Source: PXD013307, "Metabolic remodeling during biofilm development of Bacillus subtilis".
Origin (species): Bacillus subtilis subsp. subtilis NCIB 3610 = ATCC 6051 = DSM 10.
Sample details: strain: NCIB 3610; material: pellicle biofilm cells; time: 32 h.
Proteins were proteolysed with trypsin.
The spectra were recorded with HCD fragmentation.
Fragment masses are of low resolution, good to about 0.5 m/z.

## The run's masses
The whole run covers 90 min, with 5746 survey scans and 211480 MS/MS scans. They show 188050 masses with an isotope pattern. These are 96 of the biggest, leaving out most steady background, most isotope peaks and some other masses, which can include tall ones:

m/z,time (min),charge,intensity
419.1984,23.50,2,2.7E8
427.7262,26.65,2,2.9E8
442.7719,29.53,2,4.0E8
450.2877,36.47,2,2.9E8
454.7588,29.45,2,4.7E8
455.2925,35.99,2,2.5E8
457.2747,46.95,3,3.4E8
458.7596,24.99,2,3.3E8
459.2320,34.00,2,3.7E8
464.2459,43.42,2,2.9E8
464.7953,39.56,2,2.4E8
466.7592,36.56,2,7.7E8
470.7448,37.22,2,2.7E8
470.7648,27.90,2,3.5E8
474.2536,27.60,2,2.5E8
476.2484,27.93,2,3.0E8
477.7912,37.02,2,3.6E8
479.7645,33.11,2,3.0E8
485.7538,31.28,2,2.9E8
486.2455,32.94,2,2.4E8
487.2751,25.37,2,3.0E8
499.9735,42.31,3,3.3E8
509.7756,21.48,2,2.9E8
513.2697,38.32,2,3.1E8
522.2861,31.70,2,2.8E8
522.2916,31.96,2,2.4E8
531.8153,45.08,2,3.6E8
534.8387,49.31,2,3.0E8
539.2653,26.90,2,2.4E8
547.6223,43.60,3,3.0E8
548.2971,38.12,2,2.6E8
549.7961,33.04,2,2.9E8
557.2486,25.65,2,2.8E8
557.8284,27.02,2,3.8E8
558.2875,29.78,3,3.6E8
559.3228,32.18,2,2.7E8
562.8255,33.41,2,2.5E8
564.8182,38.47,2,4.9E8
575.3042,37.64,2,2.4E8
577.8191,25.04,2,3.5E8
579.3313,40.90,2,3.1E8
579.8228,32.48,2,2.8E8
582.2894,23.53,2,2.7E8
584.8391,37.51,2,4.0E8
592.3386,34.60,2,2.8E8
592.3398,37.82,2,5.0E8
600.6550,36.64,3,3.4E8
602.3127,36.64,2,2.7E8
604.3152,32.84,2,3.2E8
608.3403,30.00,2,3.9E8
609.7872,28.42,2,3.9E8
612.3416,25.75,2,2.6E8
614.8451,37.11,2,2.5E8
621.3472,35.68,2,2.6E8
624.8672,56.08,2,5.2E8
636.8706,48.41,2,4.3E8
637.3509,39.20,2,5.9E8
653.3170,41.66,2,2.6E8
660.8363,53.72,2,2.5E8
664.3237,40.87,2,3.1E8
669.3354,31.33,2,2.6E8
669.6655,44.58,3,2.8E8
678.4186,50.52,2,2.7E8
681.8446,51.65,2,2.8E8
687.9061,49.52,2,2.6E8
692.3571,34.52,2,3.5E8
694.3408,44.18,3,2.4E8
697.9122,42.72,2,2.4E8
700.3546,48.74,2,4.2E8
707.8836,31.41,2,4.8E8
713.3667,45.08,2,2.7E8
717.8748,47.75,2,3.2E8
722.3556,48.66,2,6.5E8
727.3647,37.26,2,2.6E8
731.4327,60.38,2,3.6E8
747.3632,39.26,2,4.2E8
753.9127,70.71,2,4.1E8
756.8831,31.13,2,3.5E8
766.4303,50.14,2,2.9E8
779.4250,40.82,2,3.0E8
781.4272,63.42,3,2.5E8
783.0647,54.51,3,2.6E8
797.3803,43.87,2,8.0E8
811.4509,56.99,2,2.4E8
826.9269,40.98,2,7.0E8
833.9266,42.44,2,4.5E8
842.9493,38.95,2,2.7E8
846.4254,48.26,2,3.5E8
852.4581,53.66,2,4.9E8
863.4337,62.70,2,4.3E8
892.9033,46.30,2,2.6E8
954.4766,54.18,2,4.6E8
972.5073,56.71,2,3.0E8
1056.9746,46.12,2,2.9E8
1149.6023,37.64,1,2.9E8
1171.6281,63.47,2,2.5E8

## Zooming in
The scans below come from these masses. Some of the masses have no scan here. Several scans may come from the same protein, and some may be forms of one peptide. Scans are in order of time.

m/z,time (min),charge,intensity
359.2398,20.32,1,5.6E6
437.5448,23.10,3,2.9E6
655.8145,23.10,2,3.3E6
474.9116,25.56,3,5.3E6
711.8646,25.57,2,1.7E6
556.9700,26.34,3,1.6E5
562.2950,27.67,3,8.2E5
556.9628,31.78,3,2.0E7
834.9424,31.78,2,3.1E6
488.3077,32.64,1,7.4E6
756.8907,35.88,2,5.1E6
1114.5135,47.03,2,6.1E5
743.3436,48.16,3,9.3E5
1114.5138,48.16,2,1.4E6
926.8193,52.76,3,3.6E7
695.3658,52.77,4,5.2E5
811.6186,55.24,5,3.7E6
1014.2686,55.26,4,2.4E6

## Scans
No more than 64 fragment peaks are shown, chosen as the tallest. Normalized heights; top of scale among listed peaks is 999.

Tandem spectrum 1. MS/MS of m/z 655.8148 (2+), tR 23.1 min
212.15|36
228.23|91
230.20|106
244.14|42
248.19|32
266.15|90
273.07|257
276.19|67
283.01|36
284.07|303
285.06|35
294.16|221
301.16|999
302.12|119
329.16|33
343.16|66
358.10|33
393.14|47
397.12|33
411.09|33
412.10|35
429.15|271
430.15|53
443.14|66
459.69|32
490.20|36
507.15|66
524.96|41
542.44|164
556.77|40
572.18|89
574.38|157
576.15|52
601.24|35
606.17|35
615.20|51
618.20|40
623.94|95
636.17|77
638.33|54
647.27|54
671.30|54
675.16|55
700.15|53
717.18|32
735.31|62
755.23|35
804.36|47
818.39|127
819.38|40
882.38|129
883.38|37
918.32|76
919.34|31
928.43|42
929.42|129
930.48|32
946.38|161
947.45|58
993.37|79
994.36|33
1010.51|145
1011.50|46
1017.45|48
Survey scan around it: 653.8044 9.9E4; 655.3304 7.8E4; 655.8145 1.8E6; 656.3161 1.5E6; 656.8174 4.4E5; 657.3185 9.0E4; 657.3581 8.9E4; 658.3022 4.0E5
Putative IDs:
#1 YHQFVENVM[+15.9949]K (firm)
From: NADPH-dependent reductase BacG (bacG, P39644)
Peak identities:
y2 294.16
y3 393.14
y4 507.15
y5 636.17
y6 735.31
y7 882.38
y8 1010.51
y9(2+) 574.38
b2 301.16
b3 429.15
b4 576.15
b5 675.16
b6 804.36
b7 918.32
b8 1017.45
y2-H2O 276.19
y4-NH3 490.20
y5-H2O 618.20
y8-NH3 993.37
b2-H2O 283.01
b3-H2O 411.09
b3-NH3 412.10
a2 273.07
b3 isotope 430.15
y7 isotope 883.38
b7 isotope 919.34
y8-NH3 isotope 994.36
y8 isotope 1011.50

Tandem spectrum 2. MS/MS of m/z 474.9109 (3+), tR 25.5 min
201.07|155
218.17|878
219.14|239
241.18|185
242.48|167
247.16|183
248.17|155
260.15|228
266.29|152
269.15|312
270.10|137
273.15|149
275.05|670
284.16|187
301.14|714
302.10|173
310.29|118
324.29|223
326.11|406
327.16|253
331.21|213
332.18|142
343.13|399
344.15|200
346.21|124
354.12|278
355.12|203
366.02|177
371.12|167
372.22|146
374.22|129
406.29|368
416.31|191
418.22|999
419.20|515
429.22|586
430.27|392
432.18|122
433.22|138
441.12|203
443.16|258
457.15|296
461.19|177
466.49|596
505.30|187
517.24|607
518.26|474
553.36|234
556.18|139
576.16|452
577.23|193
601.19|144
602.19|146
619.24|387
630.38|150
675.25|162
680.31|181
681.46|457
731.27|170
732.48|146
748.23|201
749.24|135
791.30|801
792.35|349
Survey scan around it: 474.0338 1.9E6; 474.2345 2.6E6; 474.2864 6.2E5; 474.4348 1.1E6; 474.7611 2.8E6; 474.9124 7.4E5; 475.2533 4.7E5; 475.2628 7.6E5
Against scan 1, the neutral mass is about 112.10 Da heavier. Shared peaks include scan 1's b2, b3, b4 and b5. Shifted by that mass: that scan's y2 to 406.29 (y3 here), y3 to 505.30 (y4 here), y4 to 619.24 (y5 here), y5 to 748.23 (y6 here).
Putative IDs:
#1 YHQFVENVMKK (firm)
From: NADPH-dependent reductase BacG (bacG, P39644)
Peak identities:
y2 275.05
y3 406.29
y4 505.30
y5 619.24
y5(2+) 310.29
y6 748.23
b2 301.14
b3 429.22
b4 576.16
b5 675.25
a2 273.15
b4 isotope 577.23

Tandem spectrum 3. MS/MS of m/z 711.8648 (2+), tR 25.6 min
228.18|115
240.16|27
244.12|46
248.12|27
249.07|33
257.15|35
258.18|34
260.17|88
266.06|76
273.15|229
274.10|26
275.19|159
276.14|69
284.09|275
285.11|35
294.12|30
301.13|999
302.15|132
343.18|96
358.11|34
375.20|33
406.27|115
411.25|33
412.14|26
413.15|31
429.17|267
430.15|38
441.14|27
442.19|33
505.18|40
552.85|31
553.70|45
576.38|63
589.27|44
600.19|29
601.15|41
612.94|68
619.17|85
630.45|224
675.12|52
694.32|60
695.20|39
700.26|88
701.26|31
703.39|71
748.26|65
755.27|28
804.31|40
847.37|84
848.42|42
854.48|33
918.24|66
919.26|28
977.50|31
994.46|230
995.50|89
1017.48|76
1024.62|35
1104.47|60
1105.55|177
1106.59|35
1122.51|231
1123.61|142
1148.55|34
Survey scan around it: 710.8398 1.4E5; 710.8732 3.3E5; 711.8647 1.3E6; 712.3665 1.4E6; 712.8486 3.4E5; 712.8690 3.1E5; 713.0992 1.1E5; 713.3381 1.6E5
Same neutral mass as scan 2, at another charge and at about the same time. Shared peaks include scan 2's b2, b3, y2, y3, y4 and y5.
Putative IDs:
#1 YHQFVENVMKK (firm)
From: NADPH-dependent reductase BacG (bacG, P39644)
Peak identities:
y2 275.19
y3 406.27
y4 505.18
y5 619.17
y7 847.37
y8 994.46
y9 1122.51
y10(2+) 630.45
b2 301.13
b3 429.17
b6 804.31
b8 1017.48
b9 1148.55
y2-H2O 257.15
y8-NH3 977.50
y9-H2O 1104.47
y9-NH3 1105.55
b2-NH3 284.09
b3-H2O 411.25
a2 273.15
b3 isotope 430.15
y7 isotope 848.42
y8 isotope 995.50
y9-NH3 isotope 1106.59
y9 isotope 1123.61

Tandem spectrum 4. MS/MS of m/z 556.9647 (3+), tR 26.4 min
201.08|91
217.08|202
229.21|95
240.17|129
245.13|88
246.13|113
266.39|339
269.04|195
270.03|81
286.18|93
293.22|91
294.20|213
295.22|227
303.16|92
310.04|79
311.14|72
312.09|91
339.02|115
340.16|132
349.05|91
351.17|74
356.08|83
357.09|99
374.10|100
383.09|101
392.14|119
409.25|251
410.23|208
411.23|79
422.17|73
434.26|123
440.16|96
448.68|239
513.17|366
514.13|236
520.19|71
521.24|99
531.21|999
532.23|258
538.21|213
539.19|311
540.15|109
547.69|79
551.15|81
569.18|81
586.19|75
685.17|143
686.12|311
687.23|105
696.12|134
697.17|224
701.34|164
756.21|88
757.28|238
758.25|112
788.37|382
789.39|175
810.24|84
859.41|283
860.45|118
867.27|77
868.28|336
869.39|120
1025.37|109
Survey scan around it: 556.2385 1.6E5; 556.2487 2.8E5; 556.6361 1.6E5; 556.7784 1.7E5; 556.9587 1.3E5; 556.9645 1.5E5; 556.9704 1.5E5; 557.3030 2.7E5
Putative IDs:
#1 [-17.0265]-QKAEEQIASGIPMKR (firm)
From: NADPH-dependent reductase BacG (bacG, P39644)
Peak identities:
y2 303.16
y3 434.26
y4 531.21
y4(2+) 266.39
y6 701.34
y6(2+) 351.17
y7 788.37
y8 859.41
y14(3+) 520.19
b2 240.17
b3 311.14
b4 440.16
b5 569.18
b6 697.17
b6(2+) 349.05
b7 810.24
b10 1025.37
b10(2+) 513.17
b4-H2O 422.17
y4 isotope 532.23
y7 isotope 789.39
y8 isotope 860.45

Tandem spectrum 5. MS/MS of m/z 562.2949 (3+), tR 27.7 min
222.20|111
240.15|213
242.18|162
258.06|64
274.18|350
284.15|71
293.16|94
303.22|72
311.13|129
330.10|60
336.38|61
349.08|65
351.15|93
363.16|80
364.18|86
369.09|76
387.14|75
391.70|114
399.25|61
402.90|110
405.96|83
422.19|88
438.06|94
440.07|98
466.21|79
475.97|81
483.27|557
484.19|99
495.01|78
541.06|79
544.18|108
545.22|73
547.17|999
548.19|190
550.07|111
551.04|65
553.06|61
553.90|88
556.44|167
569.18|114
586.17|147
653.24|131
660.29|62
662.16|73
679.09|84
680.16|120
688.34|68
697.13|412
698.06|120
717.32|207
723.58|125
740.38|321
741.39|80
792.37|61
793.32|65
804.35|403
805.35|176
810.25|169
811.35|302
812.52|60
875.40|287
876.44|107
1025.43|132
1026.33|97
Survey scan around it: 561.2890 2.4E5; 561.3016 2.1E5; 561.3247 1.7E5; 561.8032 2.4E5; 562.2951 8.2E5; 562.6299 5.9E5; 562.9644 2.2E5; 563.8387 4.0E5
Compared with scan 4, the neutral mass is about 15.99 Da heavier. Shared peaks include scan 4's b3, b4, b5, b6, b6(2+), b7, b10 and y2. Shifted by that mass, divided by the ion's charge: that scan's y4 to 547.17, y4(2+) to 274.18, y6 to 717.32, y7 to 804.35, y8 to 875.40.
Putative IDs:
#1 [-17.0265]-QKAEEQIASGIPM[+15.9949]KR (firm)
From: NADPH-dependent reductase BacG (bacG, P39644)
Peak identities:
y2 303.22
y4 547.17
y4(2+) 274.18
y5 660.29
y6 717.32
y7 804.35
y7(2+) 402.90
y8 875.40
y8(2+) 438.06
y9(2+) 495.01
y13(2+) 723.58
b2 240.15
b3 311.13
b4 440.07
b5 569.18
b6 697.13
b6(2+) 349.08
b7 810.25
b7(2+) 405.96
b10 1025.43
b4-H2O 422.19
b7-H2O 792.37
b7-NH3 793.32
precursor-H2O(3+) 556.44
y4 isotope 548.19
b6 isotope 698.06
y7 isotope 805.35
y8 isotope 876.44
b10 isotope 1026.33

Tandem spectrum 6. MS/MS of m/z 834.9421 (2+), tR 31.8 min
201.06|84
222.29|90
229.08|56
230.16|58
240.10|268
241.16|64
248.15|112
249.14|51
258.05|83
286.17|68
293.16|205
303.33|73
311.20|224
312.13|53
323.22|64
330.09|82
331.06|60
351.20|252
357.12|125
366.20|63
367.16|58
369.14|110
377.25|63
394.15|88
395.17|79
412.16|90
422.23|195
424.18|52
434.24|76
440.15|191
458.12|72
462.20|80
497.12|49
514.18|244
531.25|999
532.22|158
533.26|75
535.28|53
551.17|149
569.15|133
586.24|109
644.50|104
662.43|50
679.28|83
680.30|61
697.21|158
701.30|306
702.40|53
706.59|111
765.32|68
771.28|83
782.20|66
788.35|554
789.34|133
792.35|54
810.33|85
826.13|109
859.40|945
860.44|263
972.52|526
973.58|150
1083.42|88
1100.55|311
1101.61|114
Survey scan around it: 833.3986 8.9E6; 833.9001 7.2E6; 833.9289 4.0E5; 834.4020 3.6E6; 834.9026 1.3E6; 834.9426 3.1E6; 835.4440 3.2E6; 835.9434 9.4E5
Same neutral mass as scan 4, at another charge, but 5 min later. Recurring here: scan 4's b6, b7, y2, y3, y4, y6, y7 and y8.
Putative IDs:
#1 [-17.0265]-QKAEEQIASGIPMKR (firm)
From: NADPH-dependent reductase BacG (bacG, P39644)
Peak identities:
y2 303.33
y3 434.24
y4 531.25
y6 701.30
y7 788.35
y8 859.40
y9 972.52
y10 1100.55
b2 240.10
b3 311.20
b4 440.15
b5 569.15
b6 697.21
b7 810.33
y2-NH3 286.17
y4-NH3 514.18
b3-H2O 293.16
b4-H2O 422.23
b5-H2O 551.17
b6-H2O 679.28
b7-H2O 792.35
a4 412.16
precursor-H2O(2+) 826.13
y4 isotope 532.22
y6 isotope 702.40
y7 isotope 789.34
y8 isotope 860.44
y9 isotope 973.58
y10 isotope 1101.61

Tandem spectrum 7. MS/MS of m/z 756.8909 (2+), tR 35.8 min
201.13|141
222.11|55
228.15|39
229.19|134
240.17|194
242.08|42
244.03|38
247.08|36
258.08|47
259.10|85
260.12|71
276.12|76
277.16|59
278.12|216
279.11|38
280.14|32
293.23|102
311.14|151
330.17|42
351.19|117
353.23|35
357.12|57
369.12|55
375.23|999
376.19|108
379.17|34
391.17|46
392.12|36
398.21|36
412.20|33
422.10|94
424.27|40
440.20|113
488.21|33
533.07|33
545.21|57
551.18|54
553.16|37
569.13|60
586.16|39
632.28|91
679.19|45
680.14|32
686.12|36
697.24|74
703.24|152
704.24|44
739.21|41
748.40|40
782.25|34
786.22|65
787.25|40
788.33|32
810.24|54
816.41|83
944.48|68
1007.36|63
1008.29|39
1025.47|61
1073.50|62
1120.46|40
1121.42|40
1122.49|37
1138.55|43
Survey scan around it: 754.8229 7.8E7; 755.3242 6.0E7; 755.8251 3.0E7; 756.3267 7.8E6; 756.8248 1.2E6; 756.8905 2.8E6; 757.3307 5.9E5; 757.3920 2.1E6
Compared with scan 6, this peptide measures about 156.10 Da lighter. Shared peaks include that scan's b2, b3, b4, b5 and b6. Moved by the same mass: that scan's y3 to 278.12 (y2 here), y4 to 375.23 (y3 here), y6 to 545.21 (y5 here), y7 to 632.28 (y6 here), y8 to 703.24 (y7 here).
Putative IDs:
#1 [-17.0265]-QKAEEQIASGIPMK (firm)
From: NADPH-dependent reductase BacG (bacG, P39644)
Peak identities:
y2 278.12
y3 375.23
y4 488.21
y5 545.21
y6 632.28
y7 703.24
y8 816.41
y9 944.48
y10 1073.50
b2 240.17
b3 311.14
b4 440.20
b5 569.13
b6 697.24
b10 1025.47
b11 1138.55
y3-H2O 357.12
b2-H2O 222.11
b3-H2O 293.23
b4-H2O 422.10
b5-H2O 551.18
b6-H2O 679.19
b10-H2O 1007.36
b11-H2O 1120.46
a4 412.20
y3 isotope 376.19
y7 isotope 704.24
b10-H2O isotope 1008.29

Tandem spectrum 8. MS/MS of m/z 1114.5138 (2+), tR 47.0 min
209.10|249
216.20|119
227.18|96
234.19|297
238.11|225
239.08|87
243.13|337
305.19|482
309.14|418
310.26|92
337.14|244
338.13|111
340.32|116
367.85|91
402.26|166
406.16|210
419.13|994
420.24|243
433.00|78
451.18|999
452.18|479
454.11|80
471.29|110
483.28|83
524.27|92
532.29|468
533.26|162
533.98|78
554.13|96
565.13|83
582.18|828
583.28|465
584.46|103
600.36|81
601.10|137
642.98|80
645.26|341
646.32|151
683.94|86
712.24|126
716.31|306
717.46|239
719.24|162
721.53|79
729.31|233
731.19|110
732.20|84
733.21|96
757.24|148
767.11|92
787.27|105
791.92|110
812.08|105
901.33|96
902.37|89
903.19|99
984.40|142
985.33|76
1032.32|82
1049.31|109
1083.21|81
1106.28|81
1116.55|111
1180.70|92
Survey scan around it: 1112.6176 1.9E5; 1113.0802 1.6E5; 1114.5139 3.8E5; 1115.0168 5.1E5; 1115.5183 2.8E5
Putative IDs:
#1 EPGANMFTNSMM[+15.9949]NAALINASK (tentative)
#2 EPGANMFTNSM[+15.9949]MNAALINASK (tentative)
From: NADPH-dependent reductase BacG (bacG, P39644)
Peak identities for the first candidate:
y2 234.19
y3 305.19
y4 419.13
y5 532.29
y6 645.26
y7 716.31
y8 787.27
y9 901.33
b2 227.18
b6 600.36
b10 1049.31
b2-H2O 209.10
b4-H2O 337.14
b5-H2O 451.18
b6-H2O 582.18
b7-H2O 729.31
b10-NH3 1032.32
a7 719.24
y4 isotope 420.24
y5 isotope 533.26
y6 isotope 646.32

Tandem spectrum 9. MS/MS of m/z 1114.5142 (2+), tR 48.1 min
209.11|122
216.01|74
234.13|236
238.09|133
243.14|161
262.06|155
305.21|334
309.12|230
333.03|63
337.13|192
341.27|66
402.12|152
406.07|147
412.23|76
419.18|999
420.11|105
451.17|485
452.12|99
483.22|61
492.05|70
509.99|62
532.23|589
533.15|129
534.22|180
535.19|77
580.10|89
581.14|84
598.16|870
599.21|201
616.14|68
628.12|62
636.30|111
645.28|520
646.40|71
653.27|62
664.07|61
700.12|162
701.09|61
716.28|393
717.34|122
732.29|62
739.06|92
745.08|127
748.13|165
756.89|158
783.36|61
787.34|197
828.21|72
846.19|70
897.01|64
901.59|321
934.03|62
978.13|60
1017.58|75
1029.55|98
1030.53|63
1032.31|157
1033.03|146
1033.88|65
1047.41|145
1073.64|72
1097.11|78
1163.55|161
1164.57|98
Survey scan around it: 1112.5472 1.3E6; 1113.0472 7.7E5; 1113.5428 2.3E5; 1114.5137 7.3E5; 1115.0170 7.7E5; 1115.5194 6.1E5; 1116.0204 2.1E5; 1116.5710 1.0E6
Putative IDs:
#1 EPGANM[+15.9949]FTNSMMNAALINASK (firm)
From: NADPH-dependent reductase BacG (bacG, P39644)
Peak identities:
y2 234.13
y3 305.21
y4 419.18
y5 532.23
y6 645.28
y7 716.28
y8 787.34
y9 901.59
y10 1032.31
y11 1163.55
b6 616.14
y2-H2O 216.01
y4-NH3 402.12
b2-H2O 209.11
b4-H2O 337.13
b5-H2O 451.17
b6-H2O 598.16
b7-H2O 745.08
b8-H2O 846.19
b10-H2O 1047.41
y4 isotope 420.11
y5 isotope 533.15
y6 isotope 646.40
y7 isotope 717.34
y11 isotope 1164.57

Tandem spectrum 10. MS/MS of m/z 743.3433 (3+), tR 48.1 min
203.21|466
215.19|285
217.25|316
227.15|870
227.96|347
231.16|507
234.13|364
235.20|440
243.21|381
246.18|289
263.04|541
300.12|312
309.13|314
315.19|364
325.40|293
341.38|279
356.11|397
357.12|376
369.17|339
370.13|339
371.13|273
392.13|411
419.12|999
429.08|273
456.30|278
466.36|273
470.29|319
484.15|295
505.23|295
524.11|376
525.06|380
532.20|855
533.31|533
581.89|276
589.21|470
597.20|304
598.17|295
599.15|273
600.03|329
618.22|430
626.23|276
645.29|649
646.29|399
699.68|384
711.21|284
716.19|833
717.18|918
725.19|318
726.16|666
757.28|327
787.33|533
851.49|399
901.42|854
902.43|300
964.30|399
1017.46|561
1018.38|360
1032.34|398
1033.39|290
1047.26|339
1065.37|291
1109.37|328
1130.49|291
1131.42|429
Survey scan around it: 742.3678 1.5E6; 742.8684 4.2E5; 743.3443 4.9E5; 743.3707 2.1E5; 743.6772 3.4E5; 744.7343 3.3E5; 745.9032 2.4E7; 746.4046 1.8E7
Same neutral mass as scan 9, at another charge and at about the same time. The peaks in common include scan 9's y2, y4, y5, y6, y7, y8 and y9.
Putative IDs:
#1 EPGANM[+15.9949]FTNSMMNAALINASK (good)
From: NADPH-dependent reductase BacG (bacG, P39644)
Peak identities:
y2 234.13
y4 419.12
y5 532.20
y6 645.29
y7 716.19
y8 787.33
y9 901.42
y12(2+) 626.23
b10 1065.37
b14(2+) 757.28
y10 or b20-H2O(2+) 1032.34
y9 isotope 902.43

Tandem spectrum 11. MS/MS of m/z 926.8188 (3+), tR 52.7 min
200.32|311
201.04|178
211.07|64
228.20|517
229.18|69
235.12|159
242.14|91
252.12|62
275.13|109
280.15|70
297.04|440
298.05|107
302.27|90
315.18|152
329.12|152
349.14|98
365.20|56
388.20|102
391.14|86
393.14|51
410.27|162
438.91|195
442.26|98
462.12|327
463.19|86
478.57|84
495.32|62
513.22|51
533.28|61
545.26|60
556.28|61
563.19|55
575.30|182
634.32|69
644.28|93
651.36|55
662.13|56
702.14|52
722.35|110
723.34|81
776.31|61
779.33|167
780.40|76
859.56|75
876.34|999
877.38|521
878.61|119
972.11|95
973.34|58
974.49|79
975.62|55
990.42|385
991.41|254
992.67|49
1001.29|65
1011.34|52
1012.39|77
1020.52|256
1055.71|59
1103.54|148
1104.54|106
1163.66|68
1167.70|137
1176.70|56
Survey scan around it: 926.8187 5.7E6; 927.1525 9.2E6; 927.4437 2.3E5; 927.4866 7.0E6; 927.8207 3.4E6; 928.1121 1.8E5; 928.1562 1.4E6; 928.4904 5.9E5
Putative IDs:
#1 NISIQLAPHNITVNC[+57.0215]LNPGFIATDR (firm)
From: NADPH-dependent reductase BacG (bacG, P39644)
Peak identities:
y3 391.14
y4 462.12
y5 575.30
y6 722.35
y7 779.33
y8 876.34
y8(2+) 438.91
y9 990.42
y10 1103.54
y19(2+) 1055.71
b2 228.20
b3 315.18
b5 556.28
b9 974.49
b2-NH3 211.07
b3-H2O 297.04
b6-H2O 651.36
y4 isotope 463.19
y8 isotope 877.38
b9 isotope 975.62
y9 isotope 991.41
y10 isotope 1104.54

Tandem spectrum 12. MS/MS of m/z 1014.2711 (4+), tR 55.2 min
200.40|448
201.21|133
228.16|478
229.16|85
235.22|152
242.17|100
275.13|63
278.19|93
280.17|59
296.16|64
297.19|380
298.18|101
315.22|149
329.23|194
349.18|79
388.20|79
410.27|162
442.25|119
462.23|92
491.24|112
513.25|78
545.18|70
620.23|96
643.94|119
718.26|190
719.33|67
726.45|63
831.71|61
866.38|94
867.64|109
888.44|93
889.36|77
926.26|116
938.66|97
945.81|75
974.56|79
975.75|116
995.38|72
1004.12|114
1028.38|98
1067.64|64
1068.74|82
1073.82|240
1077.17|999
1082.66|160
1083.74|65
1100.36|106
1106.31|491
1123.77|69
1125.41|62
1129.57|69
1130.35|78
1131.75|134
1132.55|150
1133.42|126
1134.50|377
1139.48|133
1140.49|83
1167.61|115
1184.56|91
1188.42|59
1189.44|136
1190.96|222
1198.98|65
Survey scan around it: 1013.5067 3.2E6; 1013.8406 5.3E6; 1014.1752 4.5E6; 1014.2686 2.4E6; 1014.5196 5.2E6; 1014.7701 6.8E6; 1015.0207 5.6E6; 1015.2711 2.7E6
Compared with scan 11, the neutral mass is about 1275.62 Da heavier. Shared peaks include that scan's b2, b3 and b9.
Putative IDs:
#1 NISIQLAPHNITVNC[+57.0215]LNPGFIATDRYHQFVENVMK (good)
From: NADPH-dependent reductase BacG (bacG, P39644)
Peak identities:
y2 278.19
y4 491.24
y5 620.23
y7 866.38
y9 1131.75
y15(2+) 926.26
y17(2+) 1028.38
y18(3+) 718.26
y29(3+) 1129.57
b2 228.16
b3 315.22
b9 974.56
b10(2+) 545.18
b3-H2O 297.19
b4-H2O 410.27
a2 200.40

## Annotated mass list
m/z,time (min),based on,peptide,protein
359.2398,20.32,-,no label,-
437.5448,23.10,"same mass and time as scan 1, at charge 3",YHQFVENVM[+15.9949]K,bacG
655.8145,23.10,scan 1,YHQFVENVM[+15.9949]K,bacG
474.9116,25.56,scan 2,YHQFVENVMKK,bacG
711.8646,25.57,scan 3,YHQFVENVMKK,bacG
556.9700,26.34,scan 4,[-17.0265]-QKAEEQIASGIPMKR,bacG
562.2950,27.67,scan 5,[-17.0265]-QKAEEQIASGIPM[+15.9949]KR,bacG
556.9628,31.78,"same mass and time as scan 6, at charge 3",[-17.0265]-QKAEEQIASGIPMKR,bacG
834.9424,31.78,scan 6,[-17.0265]-QKAEEQIASGIPMKR,bacG
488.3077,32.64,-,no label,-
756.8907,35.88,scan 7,[-17.0265]-QKAEEQIASGIPMK,bacG
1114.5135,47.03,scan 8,EPGANMFTNSMM[+15.9949]NAALINASK (site uncertain),bacG
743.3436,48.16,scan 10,EPGANM[+15.9949]FTNSMMNAALINASK,bacG
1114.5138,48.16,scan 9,EPGANM[+15.9949]FTNSMMNAALINASK,bacG
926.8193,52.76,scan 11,NISIQLAPHNITVNC[+57.0215]LNPGFIATDR,bacG
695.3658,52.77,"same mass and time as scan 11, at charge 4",NISIQLAPHNITVNC[+57.0215]LNPGFIATDR,bacG
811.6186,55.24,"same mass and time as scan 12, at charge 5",NISIQLAPHNITVNC[+57.0215]LNPGFIATDRYHQFVENVMK,bacG
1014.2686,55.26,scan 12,NISIQLAPHNITVNC[+57.0215]LNPGFIATDRYHQFVENVMK,bacG

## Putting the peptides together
- Scans 1, 2, 3, 4, 5, 6, 7, 8, 9, 10, 11 and 12: 7 peptides of NADPH-dependent reductase BacG (bacG, P39644). These scans cover residues 146-202 and 208-222 of its 259 residues.